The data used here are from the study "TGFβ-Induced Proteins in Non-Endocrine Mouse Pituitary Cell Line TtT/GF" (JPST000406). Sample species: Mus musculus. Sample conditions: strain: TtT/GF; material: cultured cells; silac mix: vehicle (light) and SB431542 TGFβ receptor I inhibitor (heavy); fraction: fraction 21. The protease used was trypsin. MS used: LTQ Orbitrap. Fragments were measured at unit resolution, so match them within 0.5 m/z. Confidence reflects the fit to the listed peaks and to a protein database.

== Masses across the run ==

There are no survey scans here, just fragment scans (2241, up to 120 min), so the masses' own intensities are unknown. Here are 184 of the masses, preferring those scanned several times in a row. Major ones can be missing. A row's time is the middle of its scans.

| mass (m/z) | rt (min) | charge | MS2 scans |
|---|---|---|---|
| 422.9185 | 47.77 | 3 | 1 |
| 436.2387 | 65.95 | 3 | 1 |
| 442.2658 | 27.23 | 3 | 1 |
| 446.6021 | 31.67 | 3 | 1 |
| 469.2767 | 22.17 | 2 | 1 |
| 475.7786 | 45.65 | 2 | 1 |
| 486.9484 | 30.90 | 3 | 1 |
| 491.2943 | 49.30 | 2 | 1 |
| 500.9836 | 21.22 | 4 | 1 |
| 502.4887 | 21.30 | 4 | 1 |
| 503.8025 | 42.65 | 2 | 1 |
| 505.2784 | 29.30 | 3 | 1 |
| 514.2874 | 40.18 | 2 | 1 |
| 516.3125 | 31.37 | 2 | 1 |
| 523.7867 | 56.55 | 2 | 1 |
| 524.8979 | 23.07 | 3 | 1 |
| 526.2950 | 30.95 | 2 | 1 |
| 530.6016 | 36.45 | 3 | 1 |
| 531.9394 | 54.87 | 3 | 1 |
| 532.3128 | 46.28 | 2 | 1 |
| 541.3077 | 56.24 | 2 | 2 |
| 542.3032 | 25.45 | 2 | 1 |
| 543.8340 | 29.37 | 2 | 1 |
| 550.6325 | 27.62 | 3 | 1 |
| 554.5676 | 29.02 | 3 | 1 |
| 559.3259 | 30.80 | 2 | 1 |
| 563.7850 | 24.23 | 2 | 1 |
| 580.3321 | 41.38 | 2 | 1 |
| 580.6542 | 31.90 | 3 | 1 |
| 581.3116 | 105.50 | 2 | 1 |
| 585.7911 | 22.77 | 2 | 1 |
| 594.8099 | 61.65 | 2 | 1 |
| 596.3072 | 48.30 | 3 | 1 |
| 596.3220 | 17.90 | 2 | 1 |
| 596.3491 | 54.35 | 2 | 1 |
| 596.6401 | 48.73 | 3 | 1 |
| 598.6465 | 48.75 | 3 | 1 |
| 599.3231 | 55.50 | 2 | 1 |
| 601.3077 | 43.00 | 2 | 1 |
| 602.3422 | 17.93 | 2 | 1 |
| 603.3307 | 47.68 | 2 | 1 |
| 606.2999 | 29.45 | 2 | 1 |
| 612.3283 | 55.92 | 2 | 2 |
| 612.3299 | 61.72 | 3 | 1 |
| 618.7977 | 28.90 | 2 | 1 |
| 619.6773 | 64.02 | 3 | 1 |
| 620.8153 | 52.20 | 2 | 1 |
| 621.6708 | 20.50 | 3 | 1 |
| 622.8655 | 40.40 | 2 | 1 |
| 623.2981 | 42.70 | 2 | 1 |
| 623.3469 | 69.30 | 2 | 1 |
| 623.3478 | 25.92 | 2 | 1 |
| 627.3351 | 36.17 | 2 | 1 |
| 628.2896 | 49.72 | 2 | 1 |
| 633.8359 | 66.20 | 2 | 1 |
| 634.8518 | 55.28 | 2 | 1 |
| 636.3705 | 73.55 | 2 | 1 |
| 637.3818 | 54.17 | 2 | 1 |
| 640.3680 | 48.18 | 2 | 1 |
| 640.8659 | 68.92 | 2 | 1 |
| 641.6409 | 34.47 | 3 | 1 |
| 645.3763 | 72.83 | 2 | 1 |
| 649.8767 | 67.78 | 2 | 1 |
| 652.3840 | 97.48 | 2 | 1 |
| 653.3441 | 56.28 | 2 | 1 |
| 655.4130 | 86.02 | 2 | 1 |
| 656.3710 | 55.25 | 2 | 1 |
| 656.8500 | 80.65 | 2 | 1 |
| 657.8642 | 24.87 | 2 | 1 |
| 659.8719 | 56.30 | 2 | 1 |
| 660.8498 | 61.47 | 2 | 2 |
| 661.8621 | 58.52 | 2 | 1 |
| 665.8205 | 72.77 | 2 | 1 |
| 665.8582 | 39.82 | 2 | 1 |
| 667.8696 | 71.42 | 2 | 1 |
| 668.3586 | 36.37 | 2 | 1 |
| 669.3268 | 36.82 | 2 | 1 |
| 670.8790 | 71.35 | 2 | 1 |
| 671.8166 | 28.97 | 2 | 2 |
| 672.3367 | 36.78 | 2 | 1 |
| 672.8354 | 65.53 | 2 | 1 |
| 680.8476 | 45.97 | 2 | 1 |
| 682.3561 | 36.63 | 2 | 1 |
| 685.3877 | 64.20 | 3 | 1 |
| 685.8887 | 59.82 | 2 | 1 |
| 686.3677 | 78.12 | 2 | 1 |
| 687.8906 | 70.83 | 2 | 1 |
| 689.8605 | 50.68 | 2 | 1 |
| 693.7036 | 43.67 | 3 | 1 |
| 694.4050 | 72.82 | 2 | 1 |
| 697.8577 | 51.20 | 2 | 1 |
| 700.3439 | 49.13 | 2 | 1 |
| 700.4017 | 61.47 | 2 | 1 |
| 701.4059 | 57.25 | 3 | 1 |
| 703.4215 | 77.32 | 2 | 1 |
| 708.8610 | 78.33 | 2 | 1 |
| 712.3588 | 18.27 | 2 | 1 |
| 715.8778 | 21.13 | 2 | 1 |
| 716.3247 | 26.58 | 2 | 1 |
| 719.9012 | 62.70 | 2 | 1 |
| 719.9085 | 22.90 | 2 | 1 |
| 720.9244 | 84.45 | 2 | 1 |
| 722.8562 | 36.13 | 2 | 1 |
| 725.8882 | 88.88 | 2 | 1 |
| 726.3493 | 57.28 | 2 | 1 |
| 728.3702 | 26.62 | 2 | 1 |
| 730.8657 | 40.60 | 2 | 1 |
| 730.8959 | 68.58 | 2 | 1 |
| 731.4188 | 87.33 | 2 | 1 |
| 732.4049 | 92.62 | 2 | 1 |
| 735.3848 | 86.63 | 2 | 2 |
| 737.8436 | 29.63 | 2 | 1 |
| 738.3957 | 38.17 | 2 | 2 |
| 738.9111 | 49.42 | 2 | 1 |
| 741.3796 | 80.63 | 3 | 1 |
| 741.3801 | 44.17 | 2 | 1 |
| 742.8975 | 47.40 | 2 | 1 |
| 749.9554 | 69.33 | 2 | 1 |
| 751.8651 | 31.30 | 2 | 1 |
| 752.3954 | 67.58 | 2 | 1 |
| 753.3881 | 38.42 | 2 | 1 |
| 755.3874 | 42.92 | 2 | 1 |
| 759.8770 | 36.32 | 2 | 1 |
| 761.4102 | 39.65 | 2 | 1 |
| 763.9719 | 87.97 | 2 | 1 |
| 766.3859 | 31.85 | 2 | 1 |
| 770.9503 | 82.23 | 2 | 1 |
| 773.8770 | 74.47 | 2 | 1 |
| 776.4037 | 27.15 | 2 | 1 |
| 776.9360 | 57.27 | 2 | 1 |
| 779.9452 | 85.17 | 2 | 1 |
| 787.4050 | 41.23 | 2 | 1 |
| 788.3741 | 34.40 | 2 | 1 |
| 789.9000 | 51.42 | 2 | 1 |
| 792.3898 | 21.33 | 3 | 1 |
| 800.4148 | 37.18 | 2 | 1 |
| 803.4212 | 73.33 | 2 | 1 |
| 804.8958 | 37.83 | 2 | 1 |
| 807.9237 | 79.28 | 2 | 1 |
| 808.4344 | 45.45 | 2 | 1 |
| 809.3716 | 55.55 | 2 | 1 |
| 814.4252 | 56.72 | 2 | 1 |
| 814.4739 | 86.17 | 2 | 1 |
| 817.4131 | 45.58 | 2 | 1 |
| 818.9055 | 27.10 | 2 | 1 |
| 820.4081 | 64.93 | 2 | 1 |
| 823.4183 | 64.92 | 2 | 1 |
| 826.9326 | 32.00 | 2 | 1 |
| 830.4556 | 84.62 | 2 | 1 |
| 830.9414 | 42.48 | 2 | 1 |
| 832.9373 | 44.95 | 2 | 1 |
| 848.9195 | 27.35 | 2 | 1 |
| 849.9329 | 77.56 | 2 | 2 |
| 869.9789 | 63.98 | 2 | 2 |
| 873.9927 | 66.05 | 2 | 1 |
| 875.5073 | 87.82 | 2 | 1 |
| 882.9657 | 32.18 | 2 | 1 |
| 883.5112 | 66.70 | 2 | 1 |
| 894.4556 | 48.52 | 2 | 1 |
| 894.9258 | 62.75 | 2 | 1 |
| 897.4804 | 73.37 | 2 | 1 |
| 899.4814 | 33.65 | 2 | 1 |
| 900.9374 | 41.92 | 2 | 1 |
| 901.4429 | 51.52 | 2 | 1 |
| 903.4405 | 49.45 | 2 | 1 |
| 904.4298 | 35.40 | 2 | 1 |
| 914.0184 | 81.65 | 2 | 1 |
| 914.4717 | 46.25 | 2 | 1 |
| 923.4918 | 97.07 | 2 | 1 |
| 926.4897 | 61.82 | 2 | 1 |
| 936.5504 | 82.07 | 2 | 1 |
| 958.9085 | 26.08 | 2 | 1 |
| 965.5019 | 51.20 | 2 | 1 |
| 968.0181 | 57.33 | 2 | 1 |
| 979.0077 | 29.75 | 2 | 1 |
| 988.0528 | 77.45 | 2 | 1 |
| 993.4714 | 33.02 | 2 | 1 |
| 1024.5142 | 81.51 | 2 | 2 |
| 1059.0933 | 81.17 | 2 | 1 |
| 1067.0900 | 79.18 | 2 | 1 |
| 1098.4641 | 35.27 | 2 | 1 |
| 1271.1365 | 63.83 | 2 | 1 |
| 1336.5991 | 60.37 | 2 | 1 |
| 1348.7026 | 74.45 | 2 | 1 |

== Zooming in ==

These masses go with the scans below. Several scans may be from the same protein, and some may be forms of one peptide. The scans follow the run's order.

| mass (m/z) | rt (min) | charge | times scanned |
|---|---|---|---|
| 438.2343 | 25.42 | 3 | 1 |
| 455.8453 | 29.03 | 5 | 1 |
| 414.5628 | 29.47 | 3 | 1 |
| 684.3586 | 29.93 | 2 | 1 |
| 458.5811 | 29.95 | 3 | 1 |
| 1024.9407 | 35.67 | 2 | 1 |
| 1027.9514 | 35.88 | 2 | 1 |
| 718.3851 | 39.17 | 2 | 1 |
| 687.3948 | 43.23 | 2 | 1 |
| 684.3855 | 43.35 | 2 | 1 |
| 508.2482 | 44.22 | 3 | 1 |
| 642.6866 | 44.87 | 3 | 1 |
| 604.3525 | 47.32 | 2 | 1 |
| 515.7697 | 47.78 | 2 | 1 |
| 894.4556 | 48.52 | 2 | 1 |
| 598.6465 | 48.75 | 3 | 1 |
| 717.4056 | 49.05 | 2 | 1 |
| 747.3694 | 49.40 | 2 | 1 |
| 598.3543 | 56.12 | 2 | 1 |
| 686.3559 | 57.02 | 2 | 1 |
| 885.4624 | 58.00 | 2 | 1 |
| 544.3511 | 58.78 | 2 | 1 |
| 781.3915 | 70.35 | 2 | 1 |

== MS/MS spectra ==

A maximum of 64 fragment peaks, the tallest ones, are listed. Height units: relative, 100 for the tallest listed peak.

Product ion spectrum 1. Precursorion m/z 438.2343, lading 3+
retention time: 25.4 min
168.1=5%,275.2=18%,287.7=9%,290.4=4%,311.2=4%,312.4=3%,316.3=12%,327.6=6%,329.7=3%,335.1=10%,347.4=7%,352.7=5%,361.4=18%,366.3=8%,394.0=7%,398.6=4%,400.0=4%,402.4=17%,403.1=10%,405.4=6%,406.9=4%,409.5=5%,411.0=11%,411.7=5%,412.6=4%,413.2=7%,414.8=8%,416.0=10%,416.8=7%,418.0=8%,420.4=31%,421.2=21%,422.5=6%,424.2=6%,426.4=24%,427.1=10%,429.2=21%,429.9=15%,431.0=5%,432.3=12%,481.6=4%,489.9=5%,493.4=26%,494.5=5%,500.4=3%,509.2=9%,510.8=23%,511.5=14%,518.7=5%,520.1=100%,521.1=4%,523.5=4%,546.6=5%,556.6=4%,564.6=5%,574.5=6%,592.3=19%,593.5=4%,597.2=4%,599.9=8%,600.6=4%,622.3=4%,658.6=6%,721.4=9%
Ranking: {"NC(+57.02)PHIVVGTPGR(+6.02)": 0.98}
Assignments: 275.2 [b2] | 335.1 [y3] | 361.4 [b6++] | 403.1 [y8++] | 411.0 [b7++] | 432.3 [precursor-H2O+++] | 493.4 [y5] | 494.5 [y5 13C] | 509.2 [b4] | 520.1 [y10++] | 592.3 [y6] | 593.5 [y6 13C] | 599.9 [y11++] | 622.3 [b5] | 721.4 [b6]

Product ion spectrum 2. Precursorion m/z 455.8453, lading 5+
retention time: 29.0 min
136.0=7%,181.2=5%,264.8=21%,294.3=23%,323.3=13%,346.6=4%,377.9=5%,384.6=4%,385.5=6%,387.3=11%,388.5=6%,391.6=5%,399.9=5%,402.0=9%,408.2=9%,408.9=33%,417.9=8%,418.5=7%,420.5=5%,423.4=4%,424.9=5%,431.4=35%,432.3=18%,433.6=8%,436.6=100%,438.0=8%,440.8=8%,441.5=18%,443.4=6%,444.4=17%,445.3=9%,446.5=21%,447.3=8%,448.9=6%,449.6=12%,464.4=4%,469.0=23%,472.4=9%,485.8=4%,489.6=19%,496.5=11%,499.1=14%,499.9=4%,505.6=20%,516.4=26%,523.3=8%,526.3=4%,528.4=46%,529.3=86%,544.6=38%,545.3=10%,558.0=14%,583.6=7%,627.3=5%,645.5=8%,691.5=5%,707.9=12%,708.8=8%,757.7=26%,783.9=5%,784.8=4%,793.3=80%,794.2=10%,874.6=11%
Ranking: {"SR(+6.02)HEEHER(+6.02)PPFVAYPHLR(+6.02)": 0.99}
Assignments: 181.2 [y1] | 264.8 [y4++] | 294.3 [y2] | 323.3 [b5++] | 387.3 [b3] | 431.4 [y3] | 516.4 [b4] | 528.4 [y4] | 529.3 [b13+++] | 544.6 [y13+++] | 627.3 [b5-H2O] | 645.5 [b5] | 691.5 [y5] | 707.9 [b11++] | 757.7 [b12++] | 783.9 [b13-H2O++] | 793.3 [b13++] | 874.6 [b14++]

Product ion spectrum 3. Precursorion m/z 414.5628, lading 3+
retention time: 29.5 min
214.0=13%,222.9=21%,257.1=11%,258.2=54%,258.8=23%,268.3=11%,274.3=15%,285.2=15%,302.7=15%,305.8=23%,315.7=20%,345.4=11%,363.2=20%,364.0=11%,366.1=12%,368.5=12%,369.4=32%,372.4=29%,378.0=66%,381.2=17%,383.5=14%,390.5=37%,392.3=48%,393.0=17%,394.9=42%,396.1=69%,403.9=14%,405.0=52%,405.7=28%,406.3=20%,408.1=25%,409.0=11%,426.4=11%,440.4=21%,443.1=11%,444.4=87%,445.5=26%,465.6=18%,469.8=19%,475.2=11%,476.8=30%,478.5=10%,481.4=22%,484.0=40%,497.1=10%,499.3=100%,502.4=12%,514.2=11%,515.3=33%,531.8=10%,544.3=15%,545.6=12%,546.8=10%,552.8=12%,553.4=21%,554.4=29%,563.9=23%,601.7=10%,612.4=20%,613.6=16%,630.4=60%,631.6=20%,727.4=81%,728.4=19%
Ranking: {"HFTILDAPGHK(+6.02)": 0.99}
Assignments: 257.1 [a2] | 258.2 [y5++] | 285.2 [b2] | 315.7 [y6++] | 372.4 [y7++] | 444.4 [y4] | 445.5 [y4 13C] | 476.8 [b9++] | 499.3 [b4] | 515.3 [y5] | 552.8 [y10++] | 612.4 [b5] | 630.4 [y6] | 727.4 [b6] | 728.4 [b6 13C]

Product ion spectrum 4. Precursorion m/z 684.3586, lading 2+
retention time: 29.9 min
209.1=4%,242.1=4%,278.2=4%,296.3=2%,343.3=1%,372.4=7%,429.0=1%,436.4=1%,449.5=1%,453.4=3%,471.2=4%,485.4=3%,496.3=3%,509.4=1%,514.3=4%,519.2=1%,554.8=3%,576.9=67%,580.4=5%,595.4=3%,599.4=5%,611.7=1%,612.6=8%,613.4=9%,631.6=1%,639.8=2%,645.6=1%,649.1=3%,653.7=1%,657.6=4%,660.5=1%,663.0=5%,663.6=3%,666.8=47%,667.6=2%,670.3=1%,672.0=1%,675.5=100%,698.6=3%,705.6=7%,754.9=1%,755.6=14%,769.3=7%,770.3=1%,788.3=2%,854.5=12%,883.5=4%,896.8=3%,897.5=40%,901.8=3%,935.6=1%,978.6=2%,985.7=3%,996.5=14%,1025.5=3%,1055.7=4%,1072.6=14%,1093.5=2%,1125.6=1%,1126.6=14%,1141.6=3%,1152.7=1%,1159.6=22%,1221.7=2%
Ranking: {"AHSSMVGVNLPQK": 0.99}
Assignments: 209.1 [b2] | 278.2 [b3-H2O] | 372.4 [y3] | 485.4 [y4] | 496.3 [b5-H2O] | 514.3 [b5] | 580.4 [y11++] | 595.4 [b6-H2O] | 599.4 [y5] | 613.4 [b6] | 649.1 [y12++] | 675.5 [precursor-H2O++] | 698.6 [y6] | 755.6 [y7] | 769.3 [b8] | 770.3 [b8 13C] | 854.5 [y8] | 883.5 [b9] | 978.6 [b10-H2O] | 985.7 [y9] | 996.5 [b10] | 1055.7 [y10-NH3] | 1072.6 [y10] | 1141.6 [y11-H2O] | 1159.6 [y11]

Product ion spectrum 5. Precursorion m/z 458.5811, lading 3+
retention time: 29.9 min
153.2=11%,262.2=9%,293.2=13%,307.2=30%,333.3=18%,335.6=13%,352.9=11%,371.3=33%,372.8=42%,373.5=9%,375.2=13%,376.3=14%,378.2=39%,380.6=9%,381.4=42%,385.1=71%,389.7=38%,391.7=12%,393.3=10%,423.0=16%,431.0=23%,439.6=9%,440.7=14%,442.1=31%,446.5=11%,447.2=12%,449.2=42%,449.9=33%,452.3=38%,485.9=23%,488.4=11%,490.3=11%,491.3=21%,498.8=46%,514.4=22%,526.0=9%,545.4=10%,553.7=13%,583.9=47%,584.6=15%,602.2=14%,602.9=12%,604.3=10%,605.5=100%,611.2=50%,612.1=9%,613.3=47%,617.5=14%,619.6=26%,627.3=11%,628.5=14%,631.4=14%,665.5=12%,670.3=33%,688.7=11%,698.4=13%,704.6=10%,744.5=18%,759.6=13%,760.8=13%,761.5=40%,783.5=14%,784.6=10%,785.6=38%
Relative to scan 4, this peptide measures about 6.02 Da heavier. The peaks in common include scan 4's b6. Moved by the same mass: that scan's y3 to 378.2, y4 to 491.3, y5 to 605.5, y6 to 704.6, y7 to 761.5.
Ranking: {"AHSSMVGVNLPQK(+6.02)": 0.99}
Assignments: 153.2 [y1] | 307.2 [b6++] | 352.9 [y6++] | 378.2 [y3] | 381.4 [y7++] | 385.1 [b8++] | 431.0 [y8++] | 442.1 [b9++] | 491.3 [y4] | 498.8 [b10++] | 605.5 [y5] | 611.2 [b12++] | 613.3 [b6] | 670.3 [b7] | 704.6 [y6] | 761.5 [y7]

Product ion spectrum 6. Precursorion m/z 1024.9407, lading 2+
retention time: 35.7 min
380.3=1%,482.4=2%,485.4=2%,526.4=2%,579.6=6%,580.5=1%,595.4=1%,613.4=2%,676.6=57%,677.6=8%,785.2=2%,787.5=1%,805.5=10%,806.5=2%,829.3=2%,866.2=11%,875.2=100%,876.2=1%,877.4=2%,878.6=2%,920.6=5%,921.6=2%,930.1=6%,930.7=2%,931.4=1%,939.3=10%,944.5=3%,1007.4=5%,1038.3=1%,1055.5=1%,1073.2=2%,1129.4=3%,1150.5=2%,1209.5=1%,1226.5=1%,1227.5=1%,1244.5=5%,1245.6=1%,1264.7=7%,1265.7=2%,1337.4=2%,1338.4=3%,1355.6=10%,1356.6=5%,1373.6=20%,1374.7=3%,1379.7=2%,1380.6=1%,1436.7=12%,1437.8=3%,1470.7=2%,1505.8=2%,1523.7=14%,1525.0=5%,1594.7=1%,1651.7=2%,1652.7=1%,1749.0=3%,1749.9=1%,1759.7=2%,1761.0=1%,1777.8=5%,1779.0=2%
Ranking: {"GDQPGASGDNDDDEPPPLPR": 0.99}
Assignments: 380.3 [b4-H2O] | 482.4 [y4] | 579.6 [y5] | 580.5 [y5 13C] | 595.4 [b7-H2O] | 613.4 [b7] | 676.6 [y6] | 677.6 [y6 13C] | 805.5 [y7] | 806.5 [y7 13C] | 866.2 [y17-H2O++] | 875.2 [y17++] | 920.6 [y8] | 921.6 [y8 13C] | 930.1 [y18-H2O++] | 939.3 [y18++] | 1129.4 [b12] | 1226.5 [b13-H2O] | 1244.5 [b13] | 1245.6 [b13 13C] | 1264.7 [y11] | 1265.7 [y11 13C] | 1355.6 [b14-H2O] | 1373.6 [b14] | 1374.7 [b14 13C] | 1379.7 [y12] | 1380.6 [y12 13C] | 1436.7 [y13] | 1437.8 [y13 13C] | 1523.7 [y14] | 1749.0 [y17] | 1749.9 [y17 13C] | 1777.8 [b18] | 1779.0 [b18 13C]

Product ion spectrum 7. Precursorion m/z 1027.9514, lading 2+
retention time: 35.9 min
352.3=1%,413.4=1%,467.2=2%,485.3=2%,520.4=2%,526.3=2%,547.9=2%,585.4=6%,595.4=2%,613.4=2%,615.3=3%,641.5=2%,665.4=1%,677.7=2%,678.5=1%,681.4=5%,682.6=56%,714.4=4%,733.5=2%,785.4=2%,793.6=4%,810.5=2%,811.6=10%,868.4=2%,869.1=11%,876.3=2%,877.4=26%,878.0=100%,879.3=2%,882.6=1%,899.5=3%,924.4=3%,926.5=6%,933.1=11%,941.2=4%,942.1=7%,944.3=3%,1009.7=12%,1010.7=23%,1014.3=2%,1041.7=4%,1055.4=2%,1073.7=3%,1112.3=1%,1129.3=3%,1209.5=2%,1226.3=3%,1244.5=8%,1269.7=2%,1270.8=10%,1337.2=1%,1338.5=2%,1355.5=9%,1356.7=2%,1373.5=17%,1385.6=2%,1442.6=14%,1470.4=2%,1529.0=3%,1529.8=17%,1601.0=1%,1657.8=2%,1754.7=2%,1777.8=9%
Against scan 6, this peptide measures about 6.02 Da heavier. Shared peaks include scan 6's b7, b13, b14 and b18. Shifted by that mass: that scan's y6 to 682.6, y7 to 811.6, y8 to 926.5, y11 to 1270.8, y14 to 1529.8.
Ranking: {"GDQPGASGDNDDDEPPPLPR(+6.02)": 0.99}
Assignments: 526.3 [b6] | 595.4 [b7-H2O] | 613.4 [b7] | 682.6 [y6] | 785.4 [b9] | 793.6 [y7-H2O] | 811.6 [y7] | 869.1 [y17-H2O++] | 878.0 [y17++] | 899.5 [b10] | 926.5 [y8] | 933.1 [y18-H2O++] | 942.1 [y18++] | 1041.7 [y9] | 1244.5 [b13] | 1270.8 [y11] | 1355.5 [b14-H2O] | 1356.7 [b14-H2O 13C] | 1373.5 [b14] | 1442.6 [y13 or a15] | 1529.8 [y14] | 1657.8 [y16] | 1777.8 [b18]

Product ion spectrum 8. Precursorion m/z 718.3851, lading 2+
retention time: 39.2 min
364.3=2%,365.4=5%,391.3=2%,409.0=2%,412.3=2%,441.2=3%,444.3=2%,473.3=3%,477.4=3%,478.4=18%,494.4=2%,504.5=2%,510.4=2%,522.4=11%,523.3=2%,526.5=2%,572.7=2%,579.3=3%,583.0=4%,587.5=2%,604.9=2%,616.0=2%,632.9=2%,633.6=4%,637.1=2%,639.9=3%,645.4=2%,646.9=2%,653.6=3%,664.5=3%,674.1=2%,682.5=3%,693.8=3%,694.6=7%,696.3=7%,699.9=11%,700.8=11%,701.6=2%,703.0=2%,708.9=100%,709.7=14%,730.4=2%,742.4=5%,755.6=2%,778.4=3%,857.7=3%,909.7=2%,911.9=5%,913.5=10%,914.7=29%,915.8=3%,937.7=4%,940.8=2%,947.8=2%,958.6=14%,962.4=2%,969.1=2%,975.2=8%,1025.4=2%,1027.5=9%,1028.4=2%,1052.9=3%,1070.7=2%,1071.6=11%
Ranking: {"GITHIGYTDLPSR(+6.02)": 0.99}
Assignments: 365.4 [y3] | 391.3 [b4-H2O] | 478.4 [y4] | 494.4 [a5] | 504.5 [b5-H2O] | 522.4 [b5] | 523.3 [b5 13C] | 708.9 [precursor-H2O++] | 742.4 [b7] | 914.7 [y8] | 915.8 [y8 13C] | 958.6 [b9] | 1027.5 [y9] | 1028.4 [y9 13C] | 1071.6 [b10]

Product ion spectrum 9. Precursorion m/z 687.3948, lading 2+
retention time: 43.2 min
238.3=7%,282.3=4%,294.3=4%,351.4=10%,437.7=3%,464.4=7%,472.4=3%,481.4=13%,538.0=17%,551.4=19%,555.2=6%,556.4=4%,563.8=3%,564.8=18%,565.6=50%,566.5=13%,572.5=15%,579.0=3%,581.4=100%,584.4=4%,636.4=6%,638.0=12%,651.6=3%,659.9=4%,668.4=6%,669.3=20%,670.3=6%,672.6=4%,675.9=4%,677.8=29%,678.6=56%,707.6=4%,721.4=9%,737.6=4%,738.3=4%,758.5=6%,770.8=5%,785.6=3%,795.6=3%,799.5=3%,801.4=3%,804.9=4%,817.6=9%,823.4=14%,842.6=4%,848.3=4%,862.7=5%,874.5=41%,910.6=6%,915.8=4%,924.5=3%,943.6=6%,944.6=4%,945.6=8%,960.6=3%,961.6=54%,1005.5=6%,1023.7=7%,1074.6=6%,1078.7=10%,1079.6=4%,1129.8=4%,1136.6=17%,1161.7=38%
Ranking: {"VISLSGEHSIIGR(+6.02)": 0.99}
Assignments: 238.3 [y2] | 282.3 [b3-H2O] | 351.4 [y3] | 464.4 [y4] | 481.4 [y9++] | 538.0 [y10++] | 551.4 [y5] | 572.5 [y11-H2O++] | 581.4 [y11++] | 638.0 [y12++] | 668.4 [b7-H2O] | 678.6 [precursor-H2O++] | 799.5 [y7-H2O] | 817.6 [y7] | 823.4 [b8] | 874.5 [y8] | 910.6 [b9] | 943.6 [y9-H2O] | 961.6 [y9] | 1005.5 [b10-H2O] | 1023.7 [b10] | 1074.6 [y10] | 1136.6 [b11] | 1161.7 [y11]

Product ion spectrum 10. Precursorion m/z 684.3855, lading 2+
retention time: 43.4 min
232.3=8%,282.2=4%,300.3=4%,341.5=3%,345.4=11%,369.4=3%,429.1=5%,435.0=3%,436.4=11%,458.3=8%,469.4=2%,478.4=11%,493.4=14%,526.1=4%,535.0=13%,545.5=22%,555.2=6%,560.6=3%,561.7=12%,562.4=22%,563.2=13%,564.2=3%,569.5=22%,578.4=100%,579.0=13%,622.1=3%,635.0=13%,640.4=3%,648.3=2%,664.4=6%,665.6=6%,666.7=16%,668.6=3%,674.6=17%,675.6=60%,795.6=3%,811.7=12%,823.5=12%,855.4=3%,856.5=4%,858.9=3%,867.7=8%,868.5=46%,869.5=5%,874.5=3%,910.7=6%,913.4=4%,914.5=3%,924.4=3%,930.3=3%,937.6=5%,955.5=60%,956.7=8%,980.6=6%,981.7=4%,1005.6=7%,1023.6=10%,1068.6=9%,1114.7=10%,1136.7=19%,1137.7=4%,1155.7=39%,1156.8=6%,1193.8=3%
Against scan 9, this peptide measures about 6.02 Da lighter. Recurring here: scan 9's b8, b9, b10 and b11. Shifted by that mass: that scan's y2 to 232.3, y3 to 345.4, y4 to 458.3, y5 to 545.5, y7 to 811.7.
Ranking: {"VISLSGEHSIIGR": 0.99}
Assignments: 232.3 [y2] | 282.2 [b3-H2O] | 300.3 [b3] | 345.4 [y3] | 435.0 [y8++] | 458.3 [y4] | 478.4 [y9++] | 535.0 [y10++] | 545.5 [y5] | 578.4 [y11++] | 635.0 [y12++] | 664.4 [y6-H2O] | 675.6 [precursor-H2O++] | 811.7 [y7] | 823.5 [b8] | 868.5 [y8] | 869.5 [y8 13C] | 910.7 [b9] | 937.6 [y9-H2O] | 955.5 [y9] | 956.7 [y9 13C] | 1005.6 [b10-H2O] | 1023.6 [b10] | 1068.6 [y10] | 1136.7 [b11] | 1155.7 [y11] | 1156.8 [y11 13C] | 1193.8 [b12]

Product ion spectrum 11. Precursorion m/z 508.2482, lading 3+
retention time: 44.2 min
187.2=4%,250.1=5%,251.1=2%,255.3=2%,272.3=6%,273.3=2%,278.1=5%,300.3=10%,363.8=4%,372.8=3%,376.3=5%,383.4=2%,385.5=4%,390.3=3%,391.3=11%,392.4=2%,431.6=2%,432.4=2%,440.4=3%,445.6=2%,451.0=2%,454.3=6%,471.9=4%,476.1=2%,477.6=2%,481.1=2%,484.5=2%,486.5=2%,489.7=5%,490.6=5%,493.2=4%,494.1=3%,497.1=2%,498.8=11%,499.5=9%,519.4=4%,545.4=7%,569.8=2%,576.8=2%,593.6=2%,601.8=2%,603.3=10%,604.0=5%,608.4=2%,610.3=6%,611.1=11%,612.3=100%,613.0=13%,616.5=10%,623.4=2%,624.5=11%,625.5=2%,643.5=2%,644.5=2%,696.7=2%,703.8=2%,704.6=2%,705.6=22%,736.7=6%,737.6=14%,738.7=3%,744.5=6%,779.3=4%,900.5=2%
Ranking: {"LWADHGVQAC(+57.02)FGR(+6.02)": 0.99}
Assignments: 272.3 [a2] | 300.3 [b2] | 372.8 [y6++] | 385.5 [y3] | 390.3 [b7++] | 519.4 [y9++] | 545.4 [y4] | 612.3 [y11++] | 616.5 [y5] | 705.6 [y12++] | 744.5 [y6] | 779.3 [b7] | 900.5 [y8]

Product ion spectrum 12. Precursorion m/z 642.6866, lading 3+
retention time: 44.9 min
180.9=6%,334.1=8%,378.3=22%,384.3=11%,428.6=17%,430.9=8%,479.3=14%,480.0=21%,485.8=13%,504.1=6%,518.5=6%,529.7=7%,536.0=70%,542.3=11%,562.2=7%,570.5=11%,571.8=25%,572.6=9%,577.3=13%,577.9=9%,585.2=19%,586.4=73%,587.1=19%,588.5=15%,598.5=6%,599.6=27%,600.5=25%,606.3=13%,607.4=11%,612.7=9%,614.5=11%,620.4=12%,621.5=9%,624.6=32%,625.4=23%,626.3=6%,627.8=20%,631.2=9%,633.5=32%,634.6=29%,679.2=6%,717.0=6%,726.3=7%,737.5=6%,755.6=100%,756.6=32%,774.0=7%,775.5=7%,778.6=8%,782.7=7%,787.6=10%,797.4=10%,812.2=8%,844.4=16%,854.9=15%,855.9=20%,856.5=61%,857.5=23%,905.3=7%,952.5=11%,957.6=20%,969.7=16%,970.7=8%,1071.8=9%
Ranking: {"AGAK(+6.02)PDQIGIITPYEGQR(+6.02)": 0.99}
Assignments: 334.1 [b4] | 378.3 [y6++] | 479.3 [b10++] | 518.5 [a6] | 536.0 [b11++] | 542.3 [y9++] | 570.5 [y10++] | 586.4 [b12++] | 737.5 [y6-H2O] | 755.6 [y6] | 756.6 [y6 13C] | 787.6 [b8] | 797.4 [y14++] | 844.4 [b9] | 856.5 [y7] | 857.5 [y7 13C] | 952.5 [y8-NH3] | 957.6 [b10] | 969.7 [y8] | 970.7 [y8 13C]

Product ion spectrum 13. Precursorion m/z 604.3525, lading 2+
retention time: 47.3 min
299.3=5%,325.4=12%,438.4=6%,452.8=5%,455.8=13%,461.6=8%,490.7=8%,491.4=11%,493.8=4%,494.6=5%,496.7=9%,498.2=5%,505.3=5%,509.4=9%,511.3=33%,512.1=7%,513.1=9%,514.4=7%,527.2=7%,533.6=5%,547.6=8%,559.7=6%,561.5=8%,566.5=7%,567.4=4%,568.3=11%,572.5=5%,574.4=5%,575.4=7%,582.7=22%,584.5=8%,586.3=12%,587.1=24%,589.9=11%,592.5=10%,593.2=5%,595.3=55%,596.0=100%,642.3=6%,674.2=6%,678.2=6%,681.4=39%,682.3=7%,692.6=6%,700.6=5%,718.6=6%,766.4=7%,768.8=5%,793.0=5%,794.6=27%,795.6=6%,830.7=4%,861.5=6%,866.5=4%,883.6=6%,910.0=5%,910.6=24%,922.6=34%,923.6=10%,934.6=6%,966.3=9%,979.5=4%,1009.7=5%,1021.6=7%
Ranking: {"VSVQLDQLTAK(+6.02)": 0.99}
Assignments: 325.4 [y3] | 438.4 [y4] | 509.4 [b5-H2O] | 511.3 [y9++] | 566.5 [y5] | 595.3 [precursor-H2O++] | 681.4 [y6] | 682.3 [y6 13C] | 794.6 [y7] | 795.6 [y7 13C] | 866.5 [b8-NH3] | 883.6 [b8] | 922.6 [y8] | 923.6 [y8 13C] | 1021.6 [y9]

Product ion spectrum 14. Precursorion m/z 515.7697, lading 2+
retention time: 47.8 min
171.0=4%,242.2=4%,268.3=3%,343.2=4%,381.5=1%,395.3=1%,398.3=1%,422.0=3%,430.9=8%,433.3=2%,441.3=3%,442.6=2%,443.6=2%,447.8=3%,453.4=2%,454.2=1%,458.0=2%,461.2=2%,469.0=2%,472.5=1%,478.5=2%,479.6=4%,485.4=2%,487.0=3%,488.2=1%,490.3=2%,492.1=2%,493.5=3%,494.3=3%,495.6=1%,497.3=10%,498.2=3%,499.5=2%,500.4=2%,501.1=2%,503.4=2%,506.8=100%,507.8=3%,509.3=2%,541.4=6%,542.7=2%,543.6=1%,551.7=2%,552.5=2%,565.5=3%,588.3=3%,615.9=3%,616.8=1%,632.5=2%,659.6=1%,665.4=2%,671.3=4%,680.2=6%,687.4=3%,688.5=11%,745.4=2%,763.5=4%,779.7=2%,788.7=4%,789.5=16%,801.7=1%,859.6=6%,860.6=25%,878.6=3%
Ranking: {"GLATFC(+57.02)LDK(+6.02)": 0.99}
Assignments: 268.3 [y2] | 430.9 [y7++] | 490.3 [b5] | 506.8 [precursor-H2O++] | 541.4 [y4] | 688.5 [y5] | 763.5 [b7] | 789.5 [y6] | 860.6 [y7] | 878.6 [b8]

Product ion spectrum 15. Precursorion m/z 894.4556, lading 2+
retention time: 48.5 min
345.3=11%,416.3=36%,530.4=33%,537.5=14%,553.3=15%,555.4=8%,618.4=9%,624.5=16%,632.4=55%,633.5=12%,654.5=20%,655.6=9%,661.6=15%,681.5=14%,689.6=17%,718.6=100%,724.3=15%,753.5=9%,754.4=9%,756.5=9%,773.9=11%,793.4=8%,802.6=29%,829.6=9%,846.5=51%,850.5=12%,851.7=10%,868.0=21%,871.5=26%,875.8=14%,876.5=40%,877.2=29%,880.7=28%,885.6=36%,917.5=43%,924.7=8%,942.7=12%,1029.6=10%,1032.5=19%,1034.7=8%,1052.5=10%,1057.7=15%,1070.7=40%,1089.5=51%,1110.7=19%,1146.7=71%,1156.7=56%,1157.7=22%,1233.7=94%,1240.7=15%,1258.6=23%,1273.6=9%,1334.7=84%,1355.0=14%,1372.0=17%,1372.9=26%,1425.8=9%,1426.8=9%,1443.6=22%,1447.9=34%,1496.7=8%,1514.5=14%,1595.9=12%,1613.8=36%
Ranking: {"AIGVLTSGGDAQGMNAAVR": 0.99}
Assignments: 345.3 [y3] | 416.3 [y4] | 530.4 [y5] | 537.5 [b6-H2O] | 555.4 [b6] | 624.5 [b7-H2O] | 661.6 [y6] | 681.5 [b8-H2O] | 718.6 [y7] | 756.5 [b9] | 802.6 [y17++] | 829.6 [y8-NH3] | 846.5 [y8] | 871.5 [b10] | 885.6 [precursor-H2O++] | 917.5 [y9] | 924.7 [b11-H2O] | 942.7 [b11] | 1032.5 [y10] | 1052.5 [b12-H2O] | 1070.7 [b12] | 1089.5 [y11] | 1110.7 [b13-NH3] | 1146.7 [y12] | 1233.7 [y13] | 1240.7 [b14-H2O] | 1258.6 [b14] | 1334.7 [y14] | 1372.9 [b15] | 1425.8 [b16-H2O] | 1443.6 [b16] | 1447.9 [y15] | 1496.7 [b17-H2O] | 1595.9 [b18-H2O] | 1613.8 [b18]

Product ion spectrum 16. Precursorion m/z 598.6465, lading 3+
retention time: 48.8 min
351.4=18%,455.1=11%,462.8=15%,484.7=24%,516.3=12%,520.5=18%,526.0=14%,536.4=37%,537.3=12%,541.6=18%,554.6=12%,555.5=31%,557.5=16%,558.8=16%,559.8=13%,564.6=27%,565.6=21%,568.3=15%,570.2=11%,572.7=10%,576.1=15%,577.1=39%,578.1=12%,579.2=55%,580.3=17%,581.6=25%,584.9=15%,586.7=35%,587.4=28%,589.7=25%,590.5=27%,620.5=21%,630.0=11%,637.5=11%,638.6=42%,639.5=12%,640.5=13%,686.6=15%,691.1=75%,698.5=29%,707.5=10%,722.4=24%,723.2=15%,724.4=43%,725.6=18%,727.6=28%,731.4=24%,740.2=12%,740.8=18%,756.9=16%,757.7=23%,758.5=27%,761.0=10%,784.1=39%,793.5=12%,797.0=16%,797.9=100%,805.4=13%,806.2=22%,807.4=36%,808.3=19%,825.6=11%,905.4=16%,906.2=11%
Relative to scan 15, the neutral mass is about 6.02 Da heavier. Recurring here: that scan's b6. Moved by the same mass, divided by the ion's charge: scan 15's y3 to 351.4, y5 to 536.4, y7 to 724.4, y17++ to 805.4.
Ranking: {"AIGVLTSGGDAQGMNAAVR(+6.02)": 0.90}
Assignments: 351.4 [y3] | 536.4 [y5] | 537.3 [y5 13C] | 555.5 [b6] | 564.6 [b13++] | 577.1 [y12++] | 620.5 [y13++] | 630.0 [b14++] | 722.4 [b16++] | 724.4 [y7] | 725.6 [y7 13C] | 727.6 [y15++] | 805.4 [y17++] | 807.4 [b18++]

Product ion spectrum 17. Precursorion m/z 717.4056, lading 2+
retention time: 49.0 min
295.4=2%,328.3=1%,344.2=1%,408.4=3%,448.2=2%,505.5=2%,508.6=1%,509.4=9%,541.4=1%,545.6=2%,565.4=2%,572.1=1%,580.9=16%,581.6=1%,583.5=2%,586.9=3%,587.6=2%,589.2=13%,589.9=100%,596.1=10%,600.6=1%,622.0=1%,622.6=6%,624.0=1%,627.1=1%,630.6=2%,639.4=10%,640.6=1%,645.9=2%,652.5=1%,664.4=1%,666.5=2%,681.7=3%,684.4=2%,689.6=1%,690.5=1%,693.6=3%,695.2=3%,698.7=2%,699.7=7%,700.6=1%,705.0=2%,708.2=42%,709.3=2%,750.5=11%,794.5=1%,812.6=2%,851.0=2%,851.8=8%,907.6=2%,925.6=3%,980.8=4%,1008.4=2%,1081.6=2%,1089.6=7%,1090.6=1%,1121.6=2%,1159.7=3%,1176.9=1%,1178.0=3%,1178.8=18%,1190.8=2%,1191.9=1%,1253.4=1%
Ranking: {"VGVPTETGALTLNR(+6.02)": 0.99}
Assignments: 408.4 [y3] | 509.4 [y4] | 580.9 [y11-H2O++] | 583.5 [b6] | 589.9 [y11++] | 622.6 [y5] | 639.4 [y12++] | 693.6 [y6] | 708.2 [precursor-H2O++] | 750.5 [y7] | 812.6 [b9] | 851.8 [y8] | 907.6 [b10-H2O] | 925.6 [b10] | 980.8 [y9] | 1178.8 [y11]

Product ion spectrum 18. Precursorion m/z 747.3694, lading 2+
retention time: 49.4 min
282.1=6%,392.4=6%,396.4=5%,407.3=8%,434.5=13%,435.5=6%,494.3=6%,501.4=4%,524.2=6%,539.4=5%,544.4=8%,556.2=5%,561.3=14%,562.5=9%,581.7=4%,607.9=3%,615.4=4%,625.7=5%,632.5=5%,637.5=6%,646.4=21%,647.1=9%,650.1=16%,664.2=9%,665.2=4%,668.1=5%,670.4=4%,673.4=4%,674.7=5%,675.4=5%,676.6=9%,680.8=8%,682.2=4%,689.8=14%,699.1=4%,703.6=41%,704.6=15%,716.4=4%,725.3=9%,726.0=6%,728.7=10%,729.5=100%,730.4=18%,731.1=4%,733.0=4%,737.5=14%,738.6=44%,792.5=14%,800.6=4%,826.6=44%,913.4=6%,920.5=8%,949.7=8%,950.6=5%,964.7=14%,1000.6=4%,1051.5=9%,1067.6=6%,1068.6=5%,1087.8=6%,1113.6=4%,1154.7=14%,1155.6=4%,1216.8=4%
Ranking: {"DSHSFQGAYGLALK": 0.80}
Assignments: 501.4 [y5] | 556.2 [b5-H2O] | 646.4 [y6-H2O or y12++] | 664.2 [y6] | 665.2 [y6 13C] | 689.8 [y13++] | 738.6 [precursor-H2O++] | 792.5 [y8] | 920.5 [y9] | 1067.6 [y10] | 1068.6 [y10 13C] | 1154.7 [y11] | 1155.6 [y11 13C]

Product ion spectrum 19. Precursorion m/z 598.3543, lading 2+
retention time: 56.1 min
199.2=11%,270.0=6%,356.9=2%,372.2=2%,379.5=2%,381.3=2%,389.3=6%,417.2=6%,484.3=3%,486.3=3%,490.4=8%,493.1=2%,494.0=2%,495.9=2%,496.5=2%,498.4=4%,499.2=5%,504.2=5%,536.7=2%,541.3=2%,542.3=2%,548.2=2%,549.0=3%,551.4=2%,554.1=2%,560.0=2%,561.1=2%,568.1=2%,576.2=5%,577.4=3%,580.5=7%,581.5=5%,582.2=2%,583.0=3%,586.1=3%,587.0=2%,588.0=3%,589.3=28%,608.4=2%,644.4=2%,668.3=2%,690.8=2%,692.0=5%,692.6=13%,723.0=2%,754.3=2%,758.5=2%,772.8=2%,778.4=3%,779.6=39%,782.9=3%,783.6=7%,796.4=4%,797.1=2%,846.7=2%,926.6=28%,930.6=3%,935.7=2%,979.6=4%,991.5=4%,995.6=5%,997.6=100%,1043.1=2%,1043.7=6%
Ranking: {"VVAFSPVTELK(+6.02)": 0.99}
Assignments: 199.2 [b2] | 270.0 [b3] | 389.3 [a4] | 417.2 [b4] | 486.3 [b5-H2O] | 496.5 [y4] | 504.2 [b5] | 549.0 [y10++] | 589.3 [precursor-H2O++] | 692.6 [y6] | 779.6 [y7] | 926.6 [y8] | 930.6 [b9] | 979.6 [y9-H2O] | 997.6 [y9] | 1043.7 [b10]

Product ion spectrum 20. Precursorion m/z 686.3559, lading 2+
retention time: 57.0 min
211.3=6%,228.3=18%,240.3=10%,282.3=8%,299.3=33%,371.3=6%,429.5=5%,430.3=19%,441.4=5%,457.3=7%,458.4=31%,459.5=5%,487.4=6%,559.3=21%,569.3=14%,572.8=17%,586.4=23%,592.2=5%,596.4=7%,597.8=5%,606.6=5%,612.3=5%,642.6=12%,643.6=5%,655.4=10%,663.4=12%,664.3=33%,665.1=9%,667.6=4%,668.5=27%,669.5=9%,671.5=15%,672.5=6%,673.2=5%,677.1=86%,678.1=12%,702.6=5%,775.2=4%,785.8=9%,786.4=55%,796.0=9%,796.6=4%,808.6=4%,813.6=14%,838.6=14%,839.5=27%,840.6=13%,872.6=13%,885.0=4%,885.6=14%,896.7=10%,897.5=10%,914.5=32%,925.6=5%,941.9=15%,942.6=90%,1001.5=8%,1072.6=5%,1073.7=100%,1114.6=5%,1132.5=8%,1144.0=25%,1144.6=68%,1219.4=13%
Ranking: {"IGKMGQNGQDPVK": 0.95}
Assignments: 228.3 [y2-H2O] | 282.3 [b3-NH3] | 299.3 [b3] | 430.3 [b4] | 441.4 [y4-NH3] | 458.4 [y4] | 459.5 [y4 13C] | 487.4 [b5] | 586.4 [y5] | 677.1 [precursor-H2O++] | 786.4 [b8] | 885.6 [y8] | 914.5 [b9] | 925.6 [y9-NH3] | 942.6 [y9] | 1001.5 [a10] | 1073.7 [y10]

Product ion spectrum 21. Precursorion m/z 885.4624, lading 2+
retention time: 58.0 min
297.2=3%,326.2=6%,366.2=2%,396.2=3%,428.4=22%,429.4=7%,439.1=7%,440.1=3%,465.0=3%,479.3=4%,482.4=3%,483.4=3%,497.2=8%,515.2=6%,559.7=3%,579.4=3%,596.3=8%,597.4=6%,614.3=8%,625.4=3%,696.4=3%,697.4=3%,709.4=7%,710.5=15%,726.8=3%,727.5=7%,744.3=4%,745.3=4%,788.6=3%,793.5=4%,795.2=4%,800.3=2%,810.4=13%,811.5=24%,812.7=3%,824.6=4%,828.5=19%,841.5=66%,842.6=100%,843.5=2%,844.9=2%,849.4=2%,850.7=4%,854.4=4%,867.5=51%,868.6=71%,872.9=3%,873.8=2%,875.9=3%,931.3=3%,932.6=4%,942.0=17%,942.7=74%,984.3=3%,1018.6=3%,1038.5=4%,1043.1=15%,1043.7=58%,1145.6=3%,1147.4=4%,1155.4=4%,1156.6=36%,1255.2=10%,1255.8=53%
Ranking: {"EANSIVITPGYGLC(+57.02)AAK(+6.02)": 0.90}
Assignments: 297.2 [b3-H2O] | 497.2 [b5-H2O] | 515.2 [b5] | 596.3 [b6-H2O] | 614.3 [b6] | 625.4 [y6] | 709.4 [b7-H2O] | 710.5 [b7-NH3] | 727.5 [b7] | 788.6 [y7] | 810.4 [b8-H2O] | 811.5 [b8-NH3] | 828.5 [b8] | 942.7 [y9] | 1043.7 [y10] | 1145.6 [b11] | 1156.6 [y11] | 1255.8 [y12]

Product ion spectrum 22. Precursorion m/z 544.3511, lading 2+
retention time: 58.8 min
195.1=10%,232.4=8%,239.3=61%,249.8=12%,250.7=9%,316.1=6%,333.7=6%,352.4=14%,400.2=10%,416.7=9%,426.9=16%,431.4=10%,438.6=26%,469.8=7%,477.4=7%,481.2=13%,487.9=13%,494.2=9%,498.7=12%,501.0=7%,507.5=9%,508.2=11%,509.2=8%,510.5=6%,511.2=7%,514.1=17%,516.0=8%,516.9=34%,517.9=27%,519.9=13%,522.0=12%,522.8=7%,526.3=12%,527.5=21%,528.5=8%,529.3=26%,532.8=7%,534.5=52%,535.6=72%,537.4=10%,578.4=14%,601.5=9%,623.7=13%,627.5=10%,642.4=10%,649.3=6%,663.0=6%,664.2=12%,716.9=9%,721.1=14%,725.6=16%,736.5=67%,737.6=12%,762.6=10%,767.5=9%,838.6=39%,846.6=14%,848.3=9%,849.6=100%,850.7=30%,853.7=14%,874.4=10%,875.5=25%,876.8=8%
Ranking: unknown

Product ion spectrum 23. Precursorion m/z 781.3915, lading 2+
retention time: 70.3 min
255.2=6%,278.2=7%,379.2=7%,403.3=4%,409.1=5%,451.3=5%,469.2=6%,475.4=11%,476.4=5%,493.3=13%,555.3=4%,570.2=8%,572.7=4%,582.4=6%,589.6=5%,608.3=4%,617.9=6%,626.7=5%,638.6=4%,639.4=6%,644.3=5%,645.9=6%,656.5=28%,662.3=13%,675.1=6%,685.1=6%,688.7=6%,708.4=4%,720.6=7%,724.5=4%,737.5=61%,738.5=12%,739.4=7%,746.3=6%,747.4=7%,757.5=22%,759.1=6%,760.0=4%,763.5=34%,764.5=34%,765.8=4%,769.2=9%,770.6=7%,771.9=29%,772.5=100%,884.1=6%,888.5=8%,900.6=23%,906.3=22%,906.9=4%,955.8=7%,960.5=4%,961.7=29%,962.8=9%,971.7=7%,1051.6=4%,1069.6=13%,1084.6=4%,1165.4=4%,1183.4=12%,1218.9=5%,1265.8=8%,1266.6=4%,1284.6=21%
Ranking: {"GSFGELALMYNTPR(+6.02)": 0.99}
Assignments: 278.2 [y2] | 379.2 [y3] | 475.4 [y4-H2O] | 493.3 [y4] | 639.4 [y5-NH3] | 644.3 [b7-H2O] | 656.5 [y5] | 662.3 [b7] | 747.4 [a8] | 757.5 [b8-H2O] | 772.5 [precursor-H2O++] | 888.5 [b9-H2O] | 900.6 [y7] | 906.3 [b9] | 971.7 [y8] | 1051.6 [b10-H2O] | 1069.6 [b10] | 1084.6 [y9] | 1183.4 [b11] | 1284.6 [b12]

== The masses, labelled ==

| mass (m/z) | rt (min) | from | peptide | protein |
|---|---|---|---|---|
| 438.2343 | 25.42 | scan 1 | NC(+57.02)PHIVVGTPGR(+6.02) | Ddx39b |
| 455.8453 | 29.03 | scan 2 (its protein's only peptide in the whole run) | SR(+6.02)HEEHER(+6.02)PPFVAYPHLR(+6.02) | Cox6a1 (rests on one peptide) |
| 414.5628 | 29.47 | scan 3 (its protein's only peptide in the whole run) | HFTILDAPGHK(+6.02) | Gspt2 (or a close relative) (rests on one peptide) |
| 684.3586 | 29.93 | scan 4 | AHSSMVGVNLPQK | Pgk1 |
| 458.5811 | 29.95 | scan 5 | AHSSMVGVNLPQK(+6.02) | Pgk1 |
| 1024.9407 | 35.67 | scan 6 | GDQPGASGDNDDDEPPPLPR | Pgrmc1 |
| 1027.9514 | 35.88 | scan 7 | GDQPGASGDNDDDEPPPLPR(+6.02) | Pgrmc1 |
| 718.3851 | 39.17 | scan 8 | GITHIGYTDLPSR(+6.02) | Nnt |
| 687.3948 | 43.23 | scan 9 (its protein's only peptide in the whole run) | VISLSGEHSIIGR(+6.02) | Sod1 (rests on one peptide) |
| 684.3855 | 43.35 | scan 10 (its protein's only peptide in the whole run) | VISLSGEHSIIGR | Sod1 (rests on one peptide) |
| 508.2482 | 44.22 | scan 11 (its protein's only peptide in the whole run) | LWADHGVQAC(+57.02)FGR(+6.02) | Gnai2 (rests on one peptide) |
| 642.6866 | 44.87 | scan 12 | AGAK(+6.02)PDQIGIITPYEGQR(+6.02) | Upf1 |
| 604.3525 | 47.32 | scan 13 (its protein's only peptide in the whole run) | VSVQLDQLTAK(+6.02) | Eea1 (rests on one peptide) |
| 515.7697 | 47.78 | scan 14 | GLATFC(+57.02)LDK(+6.02) | Pgrmc1 (or a close relative) |
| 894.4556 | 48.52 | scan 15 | AIGVLTSGGDAQGMNAAVR | Pfkl (or a close relative) |
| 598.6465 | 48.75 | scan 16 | AIGVLTSGGDAQGMNAAVR(+6.02) | Pfkl (or a close relative) |
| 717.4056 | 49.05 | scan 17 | VGVPTETGALTLNR(+6.02) | Acaa2 |
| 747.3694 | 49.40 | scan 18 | DSHSFQGAYGLALK (uncertain) | - |
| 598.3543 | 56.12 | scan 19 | VVAFSPVTELK(+6.02) | Pfkl |
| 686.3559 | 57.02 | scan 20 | IGKMGQNGQDPVK | Pclo |
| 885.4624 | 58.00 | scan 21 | EANSIVITPGYGLC(+57.02)AAK(+6.02) | Nnt |
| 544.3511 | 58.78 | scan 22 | unknown | - |
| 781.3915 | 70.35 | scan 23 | GSFGELALMYNTPR(+6.02) | Prkar2b (or a close relative) |

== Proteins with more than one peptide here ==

- Scans 6, 7 and 14: 2 peptides of Membrane-associated progesterone receptor component 1 (Pgrmc1, O55022). These scans cover residues 48-67 and 124-132 of its 195 residues. 1 of the peptides could also come from a close relative.
- Scans 8 and 21: 2 peptides of NAD(P) transhydrogenase, mitochondrial (Nnt, Q61941). These scans cover residues 367-379 and 923-939 of its 1086 residues.
- Scans 15, 16 and 19: 2 peptides of ATP-dependent 6-phosphofructokinase, liver type (Pfkl, P12382). These scans cover residues 17-35 and 716-726 of its 780 residues. 1 of the peptides could also come from a close relative.